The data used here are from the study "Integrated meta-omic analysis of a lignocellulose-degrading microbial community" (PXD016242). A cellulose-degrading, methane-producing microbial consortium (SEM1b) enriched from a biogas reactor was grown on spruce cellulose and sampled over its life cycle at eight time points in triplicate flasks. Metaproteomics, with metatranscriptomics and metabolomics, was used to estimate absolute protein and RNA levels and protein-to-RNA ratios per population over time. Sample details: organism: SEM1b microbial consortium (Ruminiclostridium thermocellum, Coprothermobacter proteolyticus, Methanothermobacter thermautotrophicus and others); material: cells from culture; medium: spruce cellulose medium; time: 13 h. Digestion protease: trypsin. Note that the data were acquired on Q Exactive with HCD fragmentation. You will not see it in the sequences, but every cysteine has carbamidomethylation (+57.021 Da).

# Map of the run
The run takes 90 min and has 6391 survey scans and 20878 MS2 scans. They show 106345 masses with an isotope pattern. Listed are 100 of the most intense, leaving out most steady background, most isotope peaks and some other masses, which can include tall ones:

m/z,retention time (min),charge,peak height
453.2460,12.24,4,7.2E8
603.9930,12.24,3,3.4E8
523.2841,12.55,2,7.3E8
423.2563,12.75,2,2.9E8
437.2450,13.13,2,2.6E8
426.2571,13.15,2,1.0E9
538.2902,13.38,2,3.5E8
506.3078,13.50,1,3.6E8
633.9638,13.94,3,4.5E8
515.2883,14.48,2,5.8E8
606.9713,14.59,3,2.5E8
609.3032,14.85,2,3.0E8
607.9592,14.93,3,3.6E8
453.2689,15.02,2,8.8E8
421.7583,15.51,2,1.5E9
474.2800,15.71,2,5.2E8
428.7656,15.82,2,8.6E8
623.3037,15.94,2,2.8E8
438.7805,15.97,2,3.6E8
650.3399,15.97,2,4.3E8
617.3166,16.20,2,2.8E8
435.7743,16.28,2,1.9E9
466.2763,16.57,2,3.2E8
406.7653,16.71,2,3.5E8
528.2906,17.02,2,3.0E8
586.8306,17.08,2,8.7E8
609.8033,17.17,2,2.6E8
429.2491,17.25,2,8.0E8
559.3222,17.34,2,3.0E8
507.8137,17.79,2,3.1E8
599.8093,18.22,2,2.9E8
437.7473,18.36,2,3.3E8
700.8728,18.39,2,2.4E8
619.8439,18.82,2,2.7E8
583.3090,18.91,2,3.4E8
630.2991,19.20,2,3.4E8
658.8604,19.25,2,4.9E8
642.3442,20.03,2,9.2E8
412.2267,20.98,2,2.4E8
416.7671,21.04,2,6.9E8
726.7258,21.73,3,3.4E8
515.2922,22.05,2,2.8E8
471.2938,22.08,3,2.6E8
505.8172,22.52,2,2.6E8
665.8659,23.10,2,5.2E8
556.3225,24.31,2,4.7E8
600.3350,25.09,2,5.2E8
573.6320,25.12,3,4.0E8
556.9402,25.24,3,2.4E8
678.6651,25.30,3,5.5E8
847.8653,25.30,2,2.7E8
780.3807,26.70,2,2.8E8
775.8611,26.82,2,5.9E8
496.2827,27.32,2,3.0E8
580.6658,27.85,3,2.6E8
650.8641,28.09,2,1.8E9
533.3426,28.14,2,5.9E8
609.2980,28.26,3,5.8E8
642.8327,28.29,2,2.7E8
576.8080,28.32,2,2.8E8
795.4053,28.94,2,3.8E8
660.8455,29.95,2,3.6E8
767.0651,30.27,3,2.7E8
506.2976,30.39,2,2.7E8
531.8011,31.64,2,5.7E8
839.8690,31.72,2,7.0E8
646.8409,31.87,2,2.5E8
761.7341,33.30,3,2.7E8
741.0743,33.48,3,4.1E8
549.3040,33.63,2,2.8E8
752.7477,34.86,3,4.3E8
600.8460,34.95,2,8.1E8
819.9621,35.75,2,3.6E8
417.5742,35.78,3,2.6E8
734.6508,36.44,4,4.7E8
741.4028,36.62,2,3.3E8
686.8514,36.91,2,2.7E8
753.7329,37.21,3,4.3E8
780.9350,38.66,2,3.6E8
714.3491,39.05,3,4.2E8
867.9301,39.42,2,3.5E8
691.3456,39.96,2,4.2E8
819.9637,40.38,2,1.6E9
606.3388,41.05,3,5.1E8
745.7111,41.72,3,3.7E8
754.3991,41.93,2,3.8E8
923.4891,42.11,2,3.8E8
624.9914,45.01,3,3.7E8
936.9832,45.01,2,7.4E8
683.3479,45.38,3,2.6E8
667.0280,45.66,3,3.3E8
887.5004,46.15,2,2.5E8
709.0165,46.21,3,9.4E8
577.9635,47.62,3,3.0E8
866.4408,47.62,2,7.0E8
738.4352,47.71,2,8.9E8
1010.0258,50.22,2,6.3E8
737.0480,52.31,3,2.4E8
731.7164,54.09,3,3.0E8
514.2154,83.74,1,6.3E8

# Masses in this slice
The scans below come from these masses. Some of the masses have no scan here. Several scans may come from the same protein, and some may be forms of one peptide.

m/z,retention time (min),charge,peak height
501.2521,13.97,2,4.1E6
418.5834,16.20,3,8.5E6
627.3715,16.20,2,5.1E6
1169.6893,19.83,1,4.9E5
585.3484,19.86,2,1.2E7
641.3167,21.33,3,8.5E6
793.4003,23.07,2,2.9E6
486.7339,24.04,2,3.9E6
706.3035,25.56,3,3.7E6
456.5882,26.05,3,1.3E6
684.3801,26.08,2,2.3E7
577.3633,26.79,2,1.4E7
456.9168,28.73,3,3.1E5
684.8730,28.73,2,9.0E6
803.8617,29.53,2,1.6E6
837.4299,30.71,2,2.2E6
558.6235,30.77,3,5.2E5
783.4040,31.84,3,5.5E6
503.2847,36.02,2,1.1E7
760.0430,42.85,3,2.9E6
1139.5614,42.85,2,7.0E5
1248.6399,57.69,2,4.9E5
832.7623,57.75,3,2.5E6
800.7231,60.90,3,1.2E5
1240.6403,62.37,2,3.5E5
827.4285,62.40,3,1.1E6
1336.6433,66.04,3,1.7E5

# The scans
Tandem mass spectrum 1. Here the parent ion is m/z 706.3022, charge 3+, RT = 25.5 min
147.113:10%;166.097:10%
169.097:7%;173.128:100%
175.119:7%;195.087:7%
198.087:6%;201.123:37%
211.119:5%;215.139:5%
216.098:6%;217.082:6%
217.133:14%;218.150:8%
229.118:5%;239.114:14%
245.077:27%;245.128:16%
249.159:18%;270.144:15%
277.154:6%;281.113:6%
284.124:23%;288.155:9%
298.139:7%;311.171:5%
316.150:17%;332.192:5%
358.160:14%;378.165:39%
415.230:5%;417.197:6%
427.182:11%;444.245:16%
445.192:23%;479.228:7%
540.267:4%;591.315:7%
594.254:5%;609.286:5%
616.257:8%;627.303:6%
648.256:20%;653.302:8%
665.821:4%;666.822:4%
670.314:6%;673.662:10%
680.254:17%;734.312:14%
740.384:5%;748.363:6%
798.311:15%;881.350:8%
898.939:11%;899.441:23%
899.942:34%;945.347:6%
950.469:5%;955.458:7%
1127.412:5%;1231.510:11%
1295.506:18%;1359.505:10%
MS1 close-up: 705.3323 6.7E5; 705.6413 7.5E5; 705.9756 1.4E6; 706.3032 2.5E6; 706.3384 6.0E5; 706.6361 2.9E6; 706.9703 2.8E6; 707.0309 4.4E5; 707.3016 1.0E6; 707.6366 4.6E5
Interpreted peaks: -
Rank 1: not identified

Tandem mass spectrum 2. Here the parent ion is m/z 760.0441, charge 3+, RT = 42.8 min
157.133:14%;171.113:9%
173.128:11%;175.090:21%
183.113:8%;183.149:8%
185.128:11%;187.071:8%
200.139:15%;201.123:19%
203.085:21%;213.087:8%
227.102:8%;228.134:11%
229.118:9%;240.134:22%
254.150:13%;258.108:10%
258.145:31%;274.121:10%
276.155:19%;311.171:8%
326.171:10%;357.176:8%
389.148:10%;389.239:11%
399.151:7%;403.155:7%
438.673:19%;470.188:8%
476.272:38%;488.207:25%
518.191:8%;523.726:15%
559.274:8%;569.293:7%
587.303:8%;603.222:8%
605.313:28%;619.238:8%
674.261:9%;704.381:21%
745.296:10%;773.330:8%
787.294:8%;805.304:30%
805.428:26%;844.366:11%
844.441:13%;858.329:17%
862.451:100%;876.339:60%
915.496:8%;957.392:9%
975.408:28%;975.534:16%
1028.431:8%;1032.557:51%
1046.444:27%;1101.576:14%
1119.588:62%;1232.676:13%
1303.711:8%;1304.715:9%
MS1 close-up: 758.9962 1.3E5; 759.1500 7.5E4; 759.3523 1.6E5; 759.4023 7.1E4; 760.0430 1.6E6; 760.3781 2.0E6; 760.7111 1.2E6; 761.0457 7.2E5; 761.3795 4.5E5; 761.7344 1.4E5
Interpreted peaks: y2 276.155, y3 389.239, y4 476.272, y5 605.313, y6 704.381, y7 805.428, y8 862.451, y9 975.534, y10 1032.557, y11 1119.588, y12 1232.676, y13 1303.711, b2 203.085, b3 274.121, b4 389.148, b5 518.191, b6 619.238, b8 805.304, b9 876.339, b10 975.408, b11 1046.444, y2-H2O 258.145, y5-H2O 587.303, y8-H2O 844.441, y11-H2O 1101.576, b8-H2O 787.294, b9-H2O 858.329, b10-H2O 957.392, b11-H2O 1028.431, a2 175.090, internal AI-CO 157.133, internal AV 171.113, internal IS-CO 173.128, internal IS-H2O 183.113, internal AI 185.128, internal AD 187.071, internal IS 201.123, internal GLG 228.134, internal VE 229.118, internal AAD 258.108, internal ADAV 357.176, y13 M+1 1304.715
Rank 1: MAADETADAVAISGLGTVESIEK, 0.99
From: Bifunctional enzyme Fae/Hps (fae-hps, O27518, Methanothermobacter thermautotrophicus)

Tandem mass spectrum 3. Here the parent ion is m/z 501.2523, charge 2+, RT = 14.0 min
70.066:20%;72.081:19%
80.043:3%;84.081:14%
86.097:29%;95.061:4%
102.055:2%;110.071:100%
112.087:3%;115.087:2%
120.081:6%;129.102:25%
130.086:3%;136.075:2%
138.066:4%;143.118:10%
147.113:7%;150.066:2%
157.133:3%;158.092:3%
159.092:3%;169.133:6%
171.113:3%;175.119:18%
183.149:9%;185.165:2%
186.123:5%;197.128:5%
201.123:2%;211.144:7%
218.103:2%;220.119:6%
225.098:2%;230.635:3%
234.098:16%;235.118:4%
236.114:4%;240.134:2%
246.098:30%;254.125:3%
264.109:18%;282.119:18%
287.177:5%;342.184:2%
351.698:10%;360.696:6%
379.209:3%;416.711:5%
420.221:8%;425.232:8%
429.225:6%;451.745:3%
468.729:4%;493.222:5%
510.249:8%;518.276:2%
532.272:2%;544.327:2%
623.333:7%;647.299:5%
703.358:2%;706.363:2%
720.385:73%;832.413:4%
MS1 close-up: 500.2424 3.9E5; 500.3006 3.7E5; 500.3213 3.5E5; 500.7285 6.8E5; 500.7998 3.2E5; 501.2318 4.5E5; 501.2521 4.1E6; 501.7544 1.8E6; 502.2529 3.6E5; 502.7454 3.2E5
Interpreted peaks: y1 175.119, y3 379.209, y4 510.249, y5 623.333, y6 720.385, y6^2 360.696, y7^2 429.225, b3 282.119, y1-NH3 158.092, y4-NH3 493.222, y6-NH3 703.358, b3-H2O 264.109, a3 254.125, internal PI-CO 183.149, internal PI 211.144, internal SH 225.098, internal HP 235.118, internal PIM 342.184, imm(P) 70.066, imm(L/I) 86.097, imm(H) 110.071, imm(R-NH3) 112.087, imm(F) 120.081
Rank 1: GSHPIMGFR, 0.99
From: Bifunctional enzyme Fae/Hps (fae-hps, O27518, Methanothermobacter thermautotrophicus)

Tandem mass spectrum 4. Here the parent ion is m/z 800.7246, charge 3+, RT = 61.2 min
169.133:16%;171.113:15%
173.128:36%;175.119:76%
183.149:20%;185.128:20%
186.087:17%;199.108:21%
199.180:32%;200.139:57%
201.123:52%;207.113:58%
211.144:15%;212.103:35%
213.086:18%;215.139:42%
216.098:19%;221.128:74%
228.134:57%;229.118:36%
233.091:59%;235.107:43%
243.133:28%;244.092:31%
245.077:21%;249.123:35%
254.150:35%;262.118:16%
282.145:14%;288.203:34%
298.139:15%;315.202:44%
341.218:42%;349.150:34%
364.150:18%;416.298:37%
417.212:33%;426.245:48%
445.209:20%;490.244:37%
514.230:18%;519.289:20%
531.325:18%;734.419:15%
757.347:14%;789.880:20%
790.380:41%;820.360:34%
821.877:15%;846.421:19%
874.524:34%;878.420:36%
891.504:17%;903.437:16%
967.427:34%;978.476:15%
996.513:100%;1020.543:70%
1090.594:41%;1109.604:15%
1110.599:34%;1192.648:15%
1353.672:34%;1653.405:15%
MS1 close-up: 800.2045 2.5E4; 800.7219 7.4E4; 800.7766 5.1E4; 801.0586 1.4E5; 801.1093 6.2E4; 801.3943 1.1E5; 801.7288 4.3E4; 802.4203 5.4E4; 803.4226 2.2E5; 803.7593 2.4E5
Interpreted peaks: y1 175.119, y2 288.203, y3 416.298, y4 531.325, y7 891.504, y8 1020.543, y13^2 821.877, y14^2 878.420, y16^2 978.476, b3 282.145, b4 445.209, y3-NH3^2 200.139, y13-CH4SO^2 789.880, y14-CH4SO^2 846.421, b5-H2O 514.230, a3 254.150, a4 417.212
Rank 1: (-17.03)-QGIYSILDM(+15.99)M(+15.99)NVENFVDKLR, 0.99
From: Bifunctional enzyme Fae/Hps (fae-hps, O27518, Methanothermobacter thermautotrophicus)

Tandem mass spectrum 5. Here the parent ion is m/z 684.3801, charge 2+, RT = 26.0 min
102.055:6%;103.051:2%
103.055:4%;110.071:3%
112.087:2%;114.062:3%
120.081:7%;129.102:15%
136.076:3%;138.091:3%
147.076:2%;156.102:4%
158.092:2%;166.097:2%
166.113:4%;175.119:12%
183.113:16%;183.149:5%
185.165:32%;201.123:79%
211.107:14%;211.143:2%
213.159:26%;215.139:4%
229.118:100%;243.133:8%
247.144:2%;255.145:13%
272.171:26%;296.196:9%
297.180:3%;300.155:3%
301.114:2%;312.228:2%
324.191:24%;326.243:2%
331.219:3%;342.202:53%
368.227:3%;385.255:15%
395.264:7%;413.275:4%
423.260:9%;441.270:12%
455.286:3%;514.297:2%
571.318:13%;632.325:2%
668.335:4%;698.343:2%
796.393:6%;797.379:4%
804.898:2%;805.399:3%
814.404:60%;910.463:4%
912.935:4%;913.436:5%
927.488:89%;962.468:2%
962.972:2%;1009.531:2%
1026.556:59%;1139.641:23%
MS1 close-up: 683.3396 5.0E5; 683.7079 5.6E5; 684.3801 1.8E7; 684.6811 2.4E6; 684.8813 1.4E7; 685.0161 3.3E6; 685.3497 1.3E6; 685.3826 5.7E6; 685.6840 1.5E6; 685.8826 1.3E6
Interpreted peaks: y1 175.119, y2 272.171, y3 385.255, y4 514.297, y5 571.318, y7 814.404, y8 927.488, y9 1026.556, y10 1139.641, b2 229.118, b3 342.202, b4 441.270, y1-NH3 158.092, y2-NH3 255.145, y3-NH3 368.227, y6-NH3 668.335, y7-H2O 796.393, y7-NH3 797.379, y8-NH3 910.463, y9-NH3 1009.531, b2-H2O 211.107, b3-H2O 324.191, b4-H2O 423.260, a1 102.055, a2 201.123, a4 413.275, internal LP-CO 183.149, internal VI-CO 185.165, internal LP 211.143, internal VI 213.159, internal LE-CO 215.139, internal LE 243.133, internal GEL 300.155, internal ENG 301.114, internal VIV 312.228, internal IVL 326.243, internal IVLE 455.286, imm(R-NH3) 112.087
Rank 1: EVIVLENGELPR, 0.99
From: Phenylacetate--CoA ligase (Cthe_2792, A3DJ62, Acetivibrio thermocellus)

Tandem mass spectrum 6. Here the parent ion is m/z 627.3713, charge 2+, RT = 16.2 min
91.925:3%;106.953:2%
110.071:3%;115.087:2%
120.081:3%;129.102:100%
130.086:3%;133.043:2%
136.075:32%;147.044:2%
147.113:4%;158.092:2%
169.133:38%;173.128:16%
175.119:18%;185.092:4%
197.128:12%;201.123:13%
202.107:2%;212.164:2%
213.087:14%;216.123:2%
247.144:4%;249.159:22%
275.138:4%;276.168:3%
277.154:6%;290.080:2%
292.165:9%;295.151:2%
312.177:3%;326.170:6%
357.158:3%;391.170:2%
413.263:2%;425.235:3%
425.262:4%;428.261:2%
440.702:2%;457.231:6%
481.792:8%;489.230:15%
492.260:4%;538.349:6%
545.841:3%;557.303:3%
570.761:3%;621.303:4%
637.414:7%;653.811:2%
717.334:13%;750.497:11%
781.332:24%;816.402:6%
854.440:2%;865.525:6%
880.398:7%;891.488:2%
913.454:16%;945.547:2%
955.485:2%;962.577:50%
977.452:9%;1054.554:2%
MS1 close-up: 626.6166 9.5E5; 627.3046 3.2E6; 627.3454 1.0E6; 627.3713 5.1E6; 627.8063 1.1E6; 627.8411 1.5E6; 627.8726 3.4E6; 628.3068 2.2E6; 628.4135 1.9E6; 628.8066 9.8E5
Interpreted peaks: y1 175.119, y2 312.177, y3 425.262, y4 538.349, y5 637.414, y6 750.497, y7 865.525, y8 962.577, y8^2 481.792, y9^2 545.841, b2 292.165, y1-NH3 158.092, y2-NH3 295.151, y8-NH3 945.547, b2-NH3 275.138, internal PDI 326.170, imm(H) 110.071, imm(Y) 136.075
Rank 1: YKPDIVLLHR, 0.99
From: Bifunctional enzyme Fae/Hps (fae-hps, O27518, Methanothermobacter thermautotrophicus)
Likely interfering peptide: IYPVCEAM(+15.99)VR, 2+, precursor 627.30. Ions: b2 277.154, y4 492.260, y5 621.303, y6 781.332, y7 880.398, y8 977.452

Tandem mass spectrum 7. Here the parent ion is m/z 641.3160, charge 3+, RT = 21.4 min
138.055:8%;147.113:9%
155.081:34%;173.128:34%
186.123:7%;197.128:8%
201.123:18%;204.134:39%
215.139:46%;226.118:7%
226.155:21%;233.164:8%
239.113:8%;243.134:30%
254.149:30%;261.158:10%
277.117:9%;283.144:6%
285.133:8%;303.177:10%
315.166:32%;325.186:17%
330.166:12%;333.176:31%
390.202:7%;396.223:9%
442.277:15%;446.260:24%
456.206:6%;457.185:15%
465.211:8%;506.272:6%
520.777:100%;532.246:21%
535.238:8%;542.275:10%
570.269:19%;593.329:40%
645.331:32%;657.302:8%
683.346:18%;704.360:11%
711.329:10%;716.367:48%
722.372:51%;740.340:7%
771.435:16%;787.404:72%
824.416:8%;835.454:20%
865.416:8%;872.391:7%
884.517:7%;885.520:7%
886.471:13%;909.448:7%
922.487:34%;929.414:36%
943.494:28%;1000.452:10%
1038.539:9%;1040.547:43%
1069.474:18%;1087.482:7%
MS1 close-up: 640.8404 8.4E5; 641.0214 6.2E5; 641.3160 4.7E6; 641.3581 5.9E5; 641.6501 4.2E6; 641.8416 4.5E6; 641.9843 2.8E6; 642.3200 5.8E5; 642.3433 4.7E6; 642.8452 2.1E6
Interpreted peaks: y1 147.113, y3^2 204.134, y5 593.329, y6 722.372, y7 835.454, b10 1087.482, y6-H2O 704.360, y16-NH3^2 909.448, b3-H2O 254.149, b10-H2O 1069.474, b10-H2O^2 535.238
Rank 1: SAIP(+15.99)EKSNEDIEGEFLK, 0.30 or something unlisted, 0.70
From: Amidohydrolase 3 domain-containing protein (SAMN05660923_01820, A0A1H2ZF91, Tepidimicrobium xylanilyticum), if the peptide is right

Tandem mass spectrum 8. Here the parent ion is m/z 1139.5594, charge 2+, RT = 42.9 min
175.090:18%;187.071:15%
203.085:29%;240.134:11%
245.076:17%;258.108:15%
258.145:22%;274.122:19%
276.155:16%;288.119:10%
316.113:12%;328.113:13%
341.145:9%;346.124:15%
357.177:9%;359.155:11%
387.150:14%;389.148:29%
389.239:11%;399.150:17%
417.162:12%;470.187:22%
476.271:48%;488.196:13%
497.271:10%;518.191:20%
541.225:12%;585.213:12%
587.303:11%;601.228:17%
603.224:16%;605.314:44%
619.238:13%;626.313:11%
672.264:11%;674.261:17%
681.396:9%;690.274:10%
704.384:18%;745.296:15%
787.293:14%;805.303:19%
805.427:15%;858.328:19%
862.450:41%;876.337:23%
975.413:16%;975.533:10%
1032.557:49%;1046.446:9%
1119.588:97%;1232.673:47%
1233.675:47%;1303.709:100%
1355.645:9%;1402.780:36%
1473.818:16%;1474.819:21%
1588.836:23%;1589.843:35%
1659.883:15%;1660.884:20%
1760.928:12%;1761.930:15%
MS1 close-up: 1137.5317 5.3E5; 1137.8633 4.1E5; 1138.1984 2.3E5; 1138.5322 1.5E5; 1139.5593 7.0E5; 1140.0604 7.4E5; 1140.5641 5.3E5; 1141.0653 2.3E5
Same neutral mass as scan 2, at another charge and at about the same time. The peaks in common include scan 2's y6, y7, y8, y9, y10, y11, y12 and y13.
Interpreted peaks: y2 276.155, y3 389.239, y4 476.271, y5 605.314, y6 704.384, y7 805.427, y8 862.450, y9 975.533, y10 1032.557, y11 1119.588, y12 1232.673, y13 1303.709, y14 1402.780, y15 1473.818, y16 1588.836, y17 1659.883, y18 1760.928, b2 203.085, b3 274.122, b4 389.148, b5 518.191, b6 619.238, b7 690.274, b8 805.303, b9 876.337, b10 975.413, b11 1046.446, y2-H2O 258.145, y5-H2O 587.303, b6-H2O 601.228, b7-H2O 672.264, b8-H2O 787.293, b9-H2O 858.328, a2 175.090, internal AD 187.071, internal DE 245.076, internal AAD 258.108, internal TAD 288.119, internal ADE 316.113, internal DET-H2O 328.113, internal DET 346.124, internal ADAV 357.177, internal TADA 359.155, internal AADE 387.150, internal ADET 417.162, y12 M+1 1233.675, y15 M+1 1474.819, y16 M+1 1589.843, y17 M+1 1660.884, y18 M+1 1761.930
Rank 1: MAADETADAVAISGLGTVESIEK, 0.99
From: Bifunctional enzyme Fae/Hps (fae-hps, O27518, Methanothermobacter thermautotrophicus)

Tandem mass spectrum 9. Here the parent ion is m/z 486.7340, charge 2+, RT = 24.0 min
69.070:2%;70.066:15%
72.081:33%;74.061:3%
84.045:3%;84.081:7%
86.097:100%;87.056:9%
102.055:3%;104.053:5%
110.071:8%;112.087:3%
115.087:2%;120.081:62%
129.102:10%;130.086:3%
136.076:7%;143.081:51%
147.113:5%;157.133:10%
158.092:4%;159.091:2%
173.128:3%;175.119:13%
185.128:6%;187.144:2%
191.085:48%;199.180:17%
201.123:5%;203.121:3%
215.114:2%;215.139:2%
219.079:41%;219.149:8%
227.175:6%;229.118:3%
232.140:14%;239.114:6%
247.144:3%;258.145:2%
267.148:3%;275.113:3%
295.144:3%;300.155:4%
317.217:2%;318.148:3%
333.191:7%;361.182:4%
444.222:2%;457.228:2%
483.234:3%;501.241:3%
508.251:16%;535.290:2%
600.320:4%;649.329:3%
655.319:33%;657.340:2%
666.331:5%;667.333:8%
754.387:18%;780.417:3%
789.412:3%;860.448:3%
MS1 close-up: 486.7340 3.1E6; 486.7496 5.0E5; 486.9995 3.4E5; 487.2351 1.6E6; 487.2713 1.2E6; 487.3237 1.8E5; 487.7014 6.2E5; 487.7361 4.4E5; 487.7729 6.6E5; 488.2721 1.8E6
Interpreted peaks: y1 175.119, y2 232.140, y3 361.182, y4 508.251, y5 655.319, y6 754.387, b2 219.079, b3 318.148, y1-NH3 158.092, y2-NH3 215.114, a2 191.085, internal VF-CO 219.149, internal VF 247.144, internal FF-CO 267.148, internal FF 295.144, imm(V) 72.081, imm(E-H2O) 84.045, imm(E) 102.055, imm(M) 104.053, imm(R-NH3) 112.087, imm(F) 120.081
Rank 1: SMVFFEGR, 0.99
From: Uroporphyrinogen decarboxylase (URO-D) domain-containing protein (TEPIRE1_0323, F4LTG1, Tepidanaerobacter acetatoxydans)

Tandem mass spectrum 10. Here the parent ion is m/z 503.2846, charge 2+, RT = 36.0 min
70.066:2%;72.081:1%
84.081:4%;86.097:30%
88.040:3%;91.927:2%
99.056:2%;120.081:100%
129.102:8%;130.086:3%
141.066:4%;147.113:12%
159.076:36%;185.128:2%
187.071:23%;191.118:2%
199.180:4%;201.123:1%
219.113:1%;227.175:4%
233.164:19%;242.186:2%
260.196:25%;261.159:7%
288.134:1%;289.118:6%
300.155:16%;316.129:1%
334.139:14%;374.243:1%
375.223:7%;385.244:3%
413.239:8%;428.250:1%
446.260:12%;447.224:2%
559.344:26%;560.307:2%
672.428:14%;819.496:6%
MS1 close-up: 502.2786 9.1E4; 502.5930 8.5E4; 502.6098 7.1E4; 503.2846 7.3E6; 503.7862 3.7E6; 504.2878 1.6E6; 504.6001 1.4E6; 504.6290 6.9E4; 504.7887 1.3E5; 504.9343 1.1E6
Interpreted peaks: y1 147.113, y2 260.196, y3 375.223, y4 446.260, y5 559.344, y6 672.428, y7 819.496, b2 187.071, b3 334.139, b4 447.224, b5 560.307, y1-H2O 129.102, y1-NH3 130.086, y2-H2O 242.186, y4-H2O 428.250, b3-H2O 316.129, a1 88.040, a2 159.076, internal IA 185.128, internal AF-CO 191.118, internal II-CO 199.180, internal AF 219.113, internal II 227.175, internal FI-CO 233.164, internal FI 261.159, internal IAD 300.155, internal FII 374.243, internal IIAD 413.239, imm(K-NH3) 84.081, imm(L/I) 86.097, imm(F) 120.081
Rank 1: DAFIIADLK, 0.99
From: Bifunctional enzyme Fae/Hps (fae-hps, O27518, Methanothermobacter thermautotrophicus)

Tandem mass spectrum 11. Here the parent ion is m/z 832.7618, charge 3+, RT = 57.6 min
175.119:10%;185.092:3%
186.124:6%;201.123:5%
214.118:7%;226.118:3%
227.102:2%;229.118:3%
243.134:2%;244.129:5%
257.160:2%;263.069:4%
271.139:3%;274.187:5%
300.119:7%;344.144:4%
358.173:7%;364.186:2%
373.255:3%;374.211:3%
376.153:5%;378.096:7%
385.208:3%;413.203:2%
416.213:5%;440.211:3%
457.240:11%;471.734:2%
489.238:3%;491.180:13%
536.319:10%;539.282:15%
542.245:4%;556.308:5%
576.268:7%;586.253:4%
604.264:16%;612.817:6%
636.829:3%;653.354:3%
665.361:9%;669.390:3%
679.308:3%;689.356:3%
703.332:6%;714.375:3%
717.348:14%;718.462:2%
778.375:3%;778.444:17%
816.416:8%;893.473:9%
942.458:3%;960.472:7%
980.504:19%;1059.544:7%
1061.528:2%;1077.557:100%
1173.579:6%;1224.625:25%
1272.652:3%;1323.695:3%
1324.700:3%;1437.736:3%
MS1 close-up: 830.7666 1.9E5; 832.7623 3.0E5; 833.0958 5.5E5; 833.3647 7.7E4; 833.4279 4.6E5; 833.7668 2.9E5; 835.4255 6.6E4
Interpreted peaks: y1 175.119, y2 274.187, y3 373.255, y4 536.319, y5 665.361, y6 778.444, y7 893.473, y8 980.504, y9 1077.557, y9^2 539.282, y10 1224.625, y10^2 612.817, y11 1323.695, y12 1437.736, b2 229.118, b3 344.144, b4 491.180, b5 604.264, b6 717.348, b7 816.416, b9 960.472, b10 1059.544, b11 1173.579, b12 1272.652, y2-NH3 257.160, b5-H2O 586.253, b6-CH4SO 653.354, b9-H2O 942.458, a2 201.123, a5 576.268, a6 689.356, internal PS 185.092, internal VN-CO 186.124, internal VN 214.118, internal VSG-H2O 226.118, internal IE 243.134, internal VSG 244.129, internal DM(+15.99) 263.069, internal GVN 271.139, internal PSD 300.119, internal SGVN 358.173, internal M(+15.99)LI 374.211, internal DM(+15.99)L 376.153, internal DDM(+15.99) 378.096, internal PSDI 413.203, internal DM(+15.99)LI 489.238, internal PSDIE 542.245, y11 M+1 1324.700
Rank 1: LDDM(+15.99)LIVSGVNVFPSDIEYVVR, 0.99
From: Phenylacetate--CoA ligase (Cthe_2792, A3DJ62, Acetivibrio thermocellus)

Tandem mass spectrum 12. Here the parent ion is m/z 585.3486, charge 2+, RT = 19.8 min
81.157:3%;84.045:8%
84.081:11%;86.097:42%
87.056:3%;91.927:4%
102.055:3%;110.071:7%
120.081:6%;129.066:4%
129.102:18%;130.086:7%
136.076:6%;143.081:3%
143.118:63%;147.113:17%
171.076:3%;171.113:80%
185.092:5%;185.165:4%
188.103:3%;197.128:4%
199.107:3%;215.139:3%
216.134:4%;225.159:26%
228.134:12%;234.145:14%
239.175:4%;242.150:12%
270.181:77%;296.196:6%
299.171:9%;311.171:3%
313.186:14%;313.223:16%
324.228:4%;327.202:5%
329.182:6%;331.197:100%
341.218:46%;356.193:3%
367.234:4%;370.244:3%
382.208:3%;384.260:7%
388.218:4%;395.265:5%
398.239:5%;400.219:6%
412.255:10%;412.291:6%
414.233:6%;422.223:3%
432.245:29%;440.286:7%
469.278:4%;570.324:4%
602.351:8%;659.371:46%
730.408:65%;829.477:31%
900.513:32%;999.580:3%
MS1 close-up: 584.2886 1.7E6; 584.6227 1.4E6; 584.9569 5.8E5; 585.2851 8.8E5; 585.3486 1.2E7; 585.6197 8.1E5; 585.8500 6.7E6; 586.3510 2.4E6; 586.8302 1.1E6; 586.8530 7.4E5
Interpreted peaks: y1 147.113, y2 234.145, y3 331.197, y4 432.245, y6 602.351, y7 659.371, y8 730.408, y9 829.477, y10 900.513, y11 999.580, b2 171.113, b3 270.181, b4 341.218, b5 440.286, y1-H2O 129.102, y1-NH3 130.086, y2-H2O 216.134, y3-H2O 313.186, y4-H2O 414.233, a2 143.118, a4 313.223, a5 412.291, internal AG 129.066, internal PS 185.092, internal IT-H2O 197.128, internal TP 199.107, internal IT 215.139, internal VAG 228.134, internal AVA 242.150, internal AVAG 299.171, internal GGIT 329.182, imm(K-NH3) 84.081, imm(L/I) 86.097
Rank 1: GLVAVAGGITPSK, 0.99
From: Bifunctional enzyme Fae/Hps (fae-hps, O27518, Methanothermobacter thermautotrophicus)

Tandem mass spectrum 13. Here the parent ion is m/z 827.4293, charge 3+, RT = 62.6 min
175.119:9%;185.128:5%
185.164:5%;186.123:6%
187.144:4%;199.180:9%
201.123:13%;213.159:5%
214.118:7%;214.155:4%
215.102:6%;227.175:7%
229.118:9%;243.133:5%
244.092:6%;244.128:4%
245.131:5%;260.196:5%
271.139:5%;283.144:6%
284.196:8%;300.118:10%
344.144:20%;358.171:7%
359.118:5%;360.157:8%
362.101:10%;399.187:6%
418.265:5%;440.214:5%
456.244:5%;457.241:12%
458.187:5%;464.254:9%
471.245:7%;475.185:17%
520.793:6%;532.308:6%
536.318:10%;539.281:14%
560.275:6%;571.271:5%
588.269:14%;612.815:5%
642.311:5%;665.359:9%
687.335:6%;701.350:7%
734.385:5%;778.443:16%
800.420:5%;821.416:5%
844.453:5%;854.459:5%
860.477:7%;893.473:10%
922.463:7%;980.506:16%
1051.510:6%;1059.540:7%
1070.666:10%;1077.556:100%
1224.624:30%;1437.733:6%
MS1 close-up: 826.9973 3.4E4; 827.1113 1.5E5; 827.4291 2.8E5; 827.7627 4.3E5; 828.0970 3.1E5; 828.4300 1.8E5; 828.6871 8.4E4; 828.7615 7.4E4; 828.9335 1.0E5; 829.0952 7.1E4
Compared with scan 11, the neutral mass is about 16.00 Da lighter. Shared peaks include that scan's y6, y7, y8, y9, y9^2, y10, y10^2 and y12. Moved by the same mass: scan 11's b4 to 475.185, b5 to 588.269, b6 to 701.350, b7 to 800.420.
Interpreted peaks: y1 175.119, y4 536.318, y5 665.359, y6 778.443, y7 893.473, y8 980.506, y9 1077.556, y9^2 539.281, y10 1224.624, y10^2 612.815, y12 1437.733, b2 229.118, b3 344.144, b4 475.185, b5 588.269, b6 701.350, b7 800.420, y9-H2O 1059.540, a2 201.123, a5 560.275, parent-H2O^3 821.416, internal IV-CO 185.164, internal VN-CO 186.123, internal LI-CO 199.180, internal IV 213.159, internal VN 214.118, internal LI 227.175, internal IE 243.133, internal VSG 244.128, internal ML 245.131, internal GVN 271.139, internal PSD 300.118, internal SGVN 358.171, internal DML 360.157, internal DDM 362.101
Rank 1: LDDMLIVSGVNVFPSDIEYVVR, 0.99
From: Phenylacetate--CoA ligase (Cthe_2792, A3DJ62, Acetivibrio thermocellus)

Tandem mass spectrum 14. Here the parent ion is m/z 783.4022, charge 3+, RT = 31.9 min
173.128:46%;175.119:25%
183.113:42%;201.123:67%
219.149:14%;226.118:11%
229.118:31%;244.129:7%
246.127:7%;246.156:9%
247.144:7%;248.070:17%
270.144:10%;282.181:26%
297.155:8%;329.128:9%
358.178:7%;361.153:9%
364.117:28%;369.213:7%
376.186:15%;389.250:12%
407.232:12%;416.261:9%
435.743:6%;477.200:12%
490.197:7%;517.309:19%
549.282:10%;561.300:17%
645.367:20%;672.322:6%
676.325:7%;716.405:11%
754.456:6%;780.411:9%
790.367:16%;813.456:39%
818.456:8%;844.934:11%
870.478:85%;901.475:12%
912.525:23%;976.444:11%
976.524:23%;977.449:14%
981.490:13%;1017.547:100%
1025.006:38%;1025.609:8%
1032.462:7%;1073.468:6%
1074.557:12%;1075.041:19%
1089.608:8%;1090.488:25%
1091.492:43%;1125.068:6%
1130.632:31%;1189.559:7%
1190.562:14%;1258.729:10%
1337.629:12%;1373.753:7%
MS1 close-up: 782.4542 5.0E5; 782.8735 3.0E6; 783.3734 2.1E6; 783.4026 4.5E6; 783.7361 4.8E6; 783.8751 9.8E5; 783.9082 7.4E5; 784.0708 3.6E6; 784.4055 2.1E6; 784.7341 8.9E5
Interpreted peaks: y1 175.119, y2 246.156, y4 416.261, y5 517.309, y6 645.367, y7 716.405, y8 813.456, y8^2 407.232, y9 870.478, y9^2 435.743, y10 1017.547, y12 1258.729, y13 1373.753, y15^2 780.411, y16^2 844.934, y17^2 901.475, y18^2 981.490, y19^2 1025.006, y21^2 1125.068, b2 201.123, b2-H2O 183.113, b3-H2O 282.181, b4-H2O 369.213, a2 173.128, internal VF-CO 219.149, internal GPA 226.118, internal VF 247.144, internal SC 248.070, internal PAQ 297.155, internal SCL 361.153, internal SCLE 490.197
Rank 1: VTVSCLEDADK(+14.02)VFGPAQTAVAR, 0.30 or VTVSCLEDAD(+14.02)KVFGPAQTAVAR, 0.30 or VTVSCLED(+14.02)ADKVFGPAQTAVAR, 0.05 or something unlisted, 0.35
Localization is not certain.
From: Bifunctional enzyme Fae/Hps (fae-hps, O27518, Methanothermobacter thermautotrophicus), if the peptide is right

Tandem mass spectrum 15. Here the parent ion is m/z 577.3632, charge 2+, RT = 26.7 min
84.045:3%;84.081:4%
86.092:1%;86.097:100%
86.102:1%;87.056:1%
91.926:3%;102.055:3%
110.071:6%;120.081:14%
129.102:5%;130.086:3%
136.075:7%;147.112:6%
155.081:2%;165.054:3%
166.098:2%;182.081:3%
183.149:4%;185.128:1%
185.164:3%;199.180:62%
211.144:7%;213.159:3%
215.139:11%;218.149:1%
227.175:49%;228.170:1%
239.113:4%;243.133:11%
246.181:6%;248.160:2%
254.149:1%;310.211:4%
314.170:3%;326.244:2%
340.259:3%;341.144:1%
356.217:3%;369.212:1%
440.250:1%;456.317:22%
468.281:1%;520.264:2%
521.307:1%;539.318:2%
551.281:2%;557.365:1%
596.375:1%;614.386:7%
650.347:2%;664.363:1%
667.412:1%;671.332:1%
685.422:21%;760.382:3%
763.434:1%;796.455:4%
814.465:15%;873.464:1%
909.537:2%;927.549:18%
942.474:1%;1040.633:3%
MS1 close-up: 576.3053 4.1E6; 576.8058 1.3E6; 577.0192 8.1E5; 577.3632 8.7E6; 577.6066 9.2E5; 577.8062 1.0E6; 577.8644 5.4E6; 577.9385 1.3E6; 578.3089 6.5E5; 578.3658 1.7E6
Interpreted peaks: y1 147.112, y2 246.181, y4 456.317, y5 557.365, y6 614.386, y7 685.422, y8 814.465, y9 927.549, y10 1040.633, b2 227.175, b3 340.259, y1-H2O 129.102, y1-NH3 130.086, y2-H2O 228.170, y6-H2O 596.375, y7-H2O 667.412, y8-H2O 796.455, y9-H2O 909.537, a2 199.180, internal PL-CO 183.149, internal LV-CO 185.164, internal PL 211.144, internal LV 213.159, internal LE-CO 215.139, internal LE 243.133, internal PLV 310.211, internal LEA 314.170, internal LLE 356.217, internal GTPL 369.212, imm(E-H2O) 84.045, imm(K-NH3) 84.081, imm(L/I) 86.097, imm(E) 102.055
Rank 1: ILLEAGTPLVK, 0.99
From: Bifunctional enzyme Fae/Hps (fae-hps, O27518, Methanothermobacter thermautotrophicus)

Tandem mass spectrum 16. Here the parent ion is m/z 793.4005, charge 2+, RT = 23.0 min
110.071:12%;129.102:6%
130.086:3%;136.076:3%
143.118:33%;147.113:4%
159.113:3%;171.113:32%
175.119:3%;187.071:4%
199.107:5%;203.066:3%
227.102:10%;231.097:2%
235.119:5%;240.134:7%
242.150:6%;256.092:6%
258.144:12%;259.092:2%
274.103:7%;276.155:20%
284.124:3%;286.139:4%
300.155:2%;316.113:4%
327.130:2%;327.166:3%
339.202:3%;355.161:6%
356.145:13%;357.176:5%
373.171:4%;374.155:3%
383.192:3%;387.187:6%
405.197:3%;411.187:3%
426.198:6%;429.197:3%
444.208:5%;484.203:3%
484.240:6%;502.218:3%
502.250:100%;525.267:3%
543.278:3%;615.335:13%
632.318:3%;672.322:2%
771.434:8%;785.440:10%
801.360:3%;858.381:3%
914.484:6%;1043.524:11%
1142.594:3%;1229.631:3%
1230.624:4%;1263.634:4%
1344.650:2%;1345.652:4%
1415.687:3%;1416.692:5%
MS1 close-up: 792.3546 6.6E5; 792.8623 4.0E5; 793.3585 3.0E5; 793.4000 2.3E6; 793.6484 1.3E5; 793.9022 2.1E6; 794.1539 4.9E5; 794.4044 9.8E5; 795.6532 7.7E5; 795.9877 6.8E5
Interpreted peaks: y1 147.113, y2 276.155, y3 405.197, y4 502.250, y5 615.335, y7 785.440, y8 914.484, y9 1043.524, y10 1142.594, y11 1229.631, y12 1344.650, y13 1415.687, b2 171.113, b3 242.150, b4 357.176, b5 444.208, b6 543.278, b7 672.322, b8 801.360, b9 858.381, y1-H2O 129.102, y1-NH3 130.086, y2-H2O 258.144, y3-H2O 387.187, y4-H2O 484.240, b5-H2O 426.198, b6-H2O 525.267, a2 143.118, internal AD 187.071, internal PE-CO 199.107, internal DS 203.066, internal PE 227.102, internal EE-CO 231.097, internal ADS-H2O 256.092, internal EE 259.092, internal ADS 274.103, internal VAD 286.139, internal EGI 300.155, internal EEG 316.113, internal PEE 356.145, internal VADS 373.171, internal EEGI 429.197, y11 M+1 1230.624, y12 M+1 1345.652, y13 M+1 1416.692
Rank 1: AVADSVEEGIIPEEK, 0.99
From: Bifunctional enzyme Fae/Hps (fae-hps, O27518, Methanothermobacter thermautotrophicus)

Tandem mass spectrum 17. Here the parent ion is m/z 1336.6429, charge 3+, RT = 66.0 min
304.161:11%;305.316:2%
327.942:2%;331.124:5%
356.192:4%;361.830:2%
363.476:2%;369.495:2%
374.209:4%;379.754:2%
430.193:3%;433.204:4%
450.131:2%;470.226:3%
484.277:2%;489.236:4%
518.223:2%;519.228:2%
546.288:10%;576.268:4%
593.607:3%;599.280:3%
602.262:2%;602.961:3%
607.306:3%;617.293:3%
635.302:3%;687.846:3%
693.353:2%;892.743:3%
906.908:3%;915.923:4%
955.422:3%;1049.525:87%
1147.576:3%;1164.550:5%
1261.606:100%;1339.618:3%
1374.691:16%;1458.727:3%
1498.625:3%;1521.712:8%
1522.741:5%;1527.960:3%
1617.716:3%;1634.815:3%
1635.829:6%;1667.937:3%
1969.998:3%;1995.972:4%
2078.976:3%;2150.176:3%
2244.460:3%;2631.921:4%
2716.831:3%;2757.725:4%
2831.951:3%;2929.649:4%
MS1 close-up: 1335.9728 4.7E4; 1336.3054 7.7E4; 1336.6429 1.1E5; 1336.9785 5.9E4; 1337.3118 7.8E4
Interpreted peaks: -
Rank 1: unidentified

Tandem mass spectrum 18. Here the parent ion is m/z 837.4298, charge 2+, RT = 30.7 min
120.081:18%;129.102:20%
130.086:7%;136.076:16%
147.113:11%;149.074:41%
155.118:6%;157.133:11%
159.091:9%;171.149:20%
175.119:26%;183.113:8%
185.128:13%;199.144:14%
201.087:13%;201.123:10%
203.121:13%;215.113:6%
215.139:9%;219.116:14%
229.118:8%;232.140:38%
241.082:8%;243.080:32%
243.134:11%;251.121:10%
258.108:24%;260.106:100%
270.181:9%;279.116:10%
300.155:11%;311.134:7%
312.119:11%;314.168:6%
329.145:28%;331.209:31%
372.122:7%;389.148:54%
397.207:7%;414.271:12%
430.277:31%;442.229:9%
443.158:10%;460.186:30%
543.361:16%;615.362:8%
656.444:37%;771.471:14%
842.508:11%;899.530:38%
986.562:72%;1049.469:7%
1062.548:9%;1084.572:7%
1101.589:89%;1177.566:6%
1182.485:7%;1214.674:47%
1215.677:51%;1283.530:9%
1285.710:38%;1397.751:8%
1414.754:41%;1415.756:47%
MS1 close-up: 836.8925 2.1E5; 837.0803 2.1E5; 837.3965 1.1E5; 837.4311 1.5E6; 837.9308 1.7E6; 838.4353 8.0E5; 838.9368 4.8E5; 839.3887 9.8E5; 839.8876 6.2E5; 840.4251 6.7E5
Interpreted peaks: y1 175.119, y2 232.140, y3 331.209, y4 430.277, y5 543.361, y6 656.444, y7 771.471, y8 842.508, y9 899.530, y10 986.562, y11 1101.589, y12 1214.674, y13 1285.710, y14 1414.754, b2 260.106, b3 389.148, b4 460.186, y2-NH3 215.113, y11-NH3 1084.572, b2-NH3 243.080, b3-NH3 372.122, b4-NH3 443.158, internal AL-CO 157.133, internal VV-CO 171.149, internal AL 185.128, internal VV 199.144, internal EA 201.087, internal LD-CO 201.123, internal LD 229.118, internal QE 258.108, internal ALD 300.155, internal QEA-H2O 311.134, internal QEA 329.145, internal QEAL 442.229, y12 M+1 1215.677, y14 M+1 1415.756
Rank 1: MQEALDSGADIIVVGR, 0.99
From: Bifunctional enzyme Fae/Hps (fae-hps, O27518, Methanothermobacter thermautotrophicus)

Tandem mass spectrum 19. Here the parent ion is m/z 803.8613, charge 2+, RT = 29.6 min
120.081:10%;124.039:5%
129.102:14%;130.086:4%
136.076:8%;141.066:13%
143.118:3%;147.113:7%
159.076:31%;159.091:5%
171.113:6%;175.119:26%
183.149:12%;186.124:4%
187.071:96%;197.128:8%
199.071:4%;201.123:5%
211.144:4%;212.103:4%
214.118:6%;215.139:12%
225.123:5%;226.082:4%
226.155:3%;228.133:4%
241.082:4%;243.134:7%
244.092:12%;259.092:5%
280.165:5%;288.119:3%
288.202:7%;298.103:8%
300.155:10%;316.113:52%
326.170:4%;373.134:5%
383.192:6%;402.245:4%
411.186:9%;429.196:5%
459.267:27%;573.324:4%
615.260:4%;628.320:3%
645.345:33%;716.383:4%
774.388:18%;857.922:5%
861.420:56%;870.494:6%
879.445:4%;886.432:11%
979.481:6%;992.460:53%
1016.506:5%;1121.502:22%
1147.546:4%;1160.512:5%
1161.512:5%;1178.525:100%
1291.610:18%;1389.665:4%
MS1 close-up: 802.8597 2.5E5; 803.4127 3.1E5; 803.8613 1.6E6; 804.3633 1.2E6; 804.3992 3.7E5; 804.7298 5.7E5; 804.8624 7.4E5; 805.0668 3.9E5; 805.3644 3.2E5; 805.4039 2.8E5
Interpreted peaks: y1 175.119, y2 288.202, y3 402.245, y4 459.267, y5 645.345, y6 774.388, y7 861.420, y8 992.460, y9 1121.502, y10 1178.525, y11 1291.610, b2 187.071, b3 316.113, b4 429.196, b6 615.260, y5-NH3 628.320, y10-H2O 1160.512, b3-H2O 298.103, b4-H2O 411.186, a2 159.076, a3 288.119, internal LG-CO 143.118, internal LG 171.113, internal EL-CO 215.139, internal EL-H2O 225.123, internal NI 228.133, internal EE-H2O 241.082, internal EL 243.134, internal EE 259.092, internal ELG 300.155, imm(W) 159.091, y10-H2O M+1 1161.512
Rank 1: GEELGEMSEWGNIR, 0.70 or GEEIGEMSEWGNIR, 0.30
Leucine and isoleucine cannot be told apart here.
From: Bifunctional enzyme Fae/Hps (fae-hps, O27518, Methanothermobacter thermautotrophicus)

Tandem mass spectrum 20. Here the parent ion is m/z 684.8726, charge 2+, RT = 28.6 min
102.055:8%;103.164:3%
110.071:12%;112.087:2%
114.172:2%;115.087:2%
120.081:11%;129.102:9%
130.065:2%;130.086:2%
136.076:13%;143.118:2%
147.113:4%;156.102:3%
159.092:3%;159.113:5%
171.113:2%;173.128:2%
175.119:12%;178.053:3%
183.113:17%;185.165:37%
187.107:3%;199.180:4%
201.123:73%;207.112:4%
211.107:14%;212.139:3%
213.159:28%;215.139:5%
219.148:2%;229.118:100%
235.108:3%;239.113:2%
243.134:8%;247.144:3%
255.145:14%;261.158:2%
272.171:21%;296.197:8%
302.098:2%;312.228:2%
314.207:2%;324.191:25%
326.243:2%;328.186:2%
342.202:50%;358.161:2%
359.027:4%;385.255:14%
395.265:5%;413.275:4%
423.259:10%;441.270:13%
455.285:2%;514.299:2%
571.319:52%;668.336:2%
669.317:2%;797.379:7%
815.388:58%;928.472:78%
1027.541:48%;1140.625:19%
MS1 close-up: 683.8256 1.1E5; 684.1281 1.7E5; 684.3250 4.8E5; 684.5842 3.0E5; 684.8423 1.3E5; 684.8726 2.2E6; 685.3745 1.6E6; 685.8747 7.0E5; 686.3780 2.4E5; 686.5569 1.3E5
Against scan 5, this peptide measures about 0.99 Da heavier. Shared peaks include that scan's b2, b3, b4, y1, y2, y3, y4 and y5. Shifted by that mass: scan 5's y7 to 815.388, y8 to 928.472, y9 to 1027.541, y10 to 1140.625.
Interpreted peaks: y1 175.119, y2 272.171, y3 385.255, y4 514.299, y5 571.319, y7 815.388, y8 928.472, y9 1027.541, y10 1140.625, b2 229.118, b3 342.202, b4 441.270, y2-NH3 255.145, y6-H2O 668.336, y6-NH3 669.317, y7-H2O 797.379, b2-H2O 211.107, b3-H2O 324.191, b4-H2O 423.259, a1 102.055, a2 201.123, a3 314.207, a4 413.275, internal VI-CO 185.165, internal VI 213.159, internal LE-CO 215.139, internal LE 243.134, internal EN(+0.98)G 302.098, internal VIV 312.228, internal IVL 326.243, internal LEN(+0.98) 358.161, internal IVLE 455.285, imm(R-NH3) 112.087
Rank 1: EVIVLEN(+0.98)GELPR, 0.99
From: Phenylacetate--CoA ligase (Cthe_2792, A3DJ62, Acetivibrio thermocellus)

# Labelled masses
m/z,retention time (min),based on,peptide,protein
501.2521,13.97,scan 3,GSHPIMGFR,fae-hps
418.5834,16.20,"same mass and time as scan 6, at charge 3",YKPDIVLLHR,fae-hps
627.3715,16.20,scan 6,YKPDIVLLHR,fae-hps
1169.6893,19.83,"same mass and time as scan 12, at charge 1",GLVAVAGGITPSK,fae-hps
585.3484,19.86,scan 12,GLVAVAGGITPSK,fae-hps
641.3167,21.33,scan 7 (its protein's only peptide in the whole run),SAIP(+15.99)EKSNEDIEGEFLK (only a guess),"Amidohydrolase 3 domain-containing protein (A0A1H2ZF91), if the peptide is right (rests on one peptide)"
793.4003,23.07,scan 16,AVADSVEEGIIPEEK,fae-hps
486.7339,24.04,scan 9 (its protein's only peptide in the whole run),SMVFFEGR,Uroporphyrinogen decarboxylase (URO-D) domain-containing protein (F4LTG1) (rests on one peptide)
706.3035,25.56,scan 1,unknown,-
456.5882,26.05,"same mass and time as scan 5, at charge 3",EVIVLENGELPR,Phenylacetate--CoA ligase (A3DJ62)
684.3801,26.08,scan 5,EVIVLENGELPR,Phenylacetate--CoA ligase (A3DJ62)
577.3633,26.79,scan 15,ILLEAGTPLVK,fae-hps
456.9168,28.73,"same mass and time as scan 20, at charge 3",EVIVLEN(+0.98)GELPR,Phenylacetate--CoA ligase (A3DJ62)
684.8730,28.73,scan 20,EVIVLEN(+0.98)GELPR,Phenylacetate--CoA ligase (A3DJ62)
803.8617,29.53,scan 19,GEELGEMSEWGNIR (I or L uncertain),fae-hps
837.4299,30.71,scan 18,MQEALDSGADIIVVGR,fae-hps
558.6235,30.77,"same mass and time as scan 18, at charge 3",MQEALDSGADIIVVGR,fae-hps
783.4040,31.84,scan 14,VTVSCLEDADK(+14.02)VFGPAQTAVAR (only a guess),"fae-hps, if the peptide is right"
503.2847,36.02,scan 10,DAFIIADLK,fae-hps
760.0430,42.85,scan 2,MAADETADAVAISGLGTVESIEK,fae-hps
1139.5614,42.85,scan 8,MAADETADAVAISGLGTVESIEK,fae-hps
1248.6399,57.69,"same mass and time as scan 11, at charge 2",LDDM(+15.99)LIVSGVNVFPSDIEYVVR,Phenylacetate--CoA ligase (A3DJ62)
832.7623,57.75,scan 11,LDDM(+15.99)LIVSGVNVFPSDIEYVVR,Phenylacetate--CoA ligase (A3DJ62)
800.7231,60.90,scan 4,(-17.03)-QGIYSILDM(+15.99)M(+15.99)NVENFVDKLR,fae-hps
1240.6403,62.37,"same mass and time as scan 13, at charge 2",LDDMLIVSGVNVFPSDIEYVVR,Phenylacetate--CoA ligase (A3DJ62)
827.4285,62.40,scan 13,LDDMLIVSGVNVFPSDIEYVVR,Phenylacetate--CoA ligase (A3DJ62)
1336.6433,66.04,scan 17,unknown,-

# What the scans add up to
- Scans 2, 3, 4, 6, 8, 10, 12, 15, 16, 18 and 19: 10 peptides of Bifunctional enzyme Fae/Hps (fae-hps, O27518, Methanothermobacter thermautotrophicus). These scans cover residues 89-103, 157-165, 200-210, 226-234, 245-267, 275-294, 298-307, 319-332 and 342-370 of its 406 residues. Scan 14 may belong here too.
- Scans 5, 11, 13 and 20: 2 peptides of Phenylacetate--CoA ligase (Cthe_2792, A3DJ62, Acetivibrio thermocellus). These scans cover residues 335-356 and 413-424 of its 440 residues.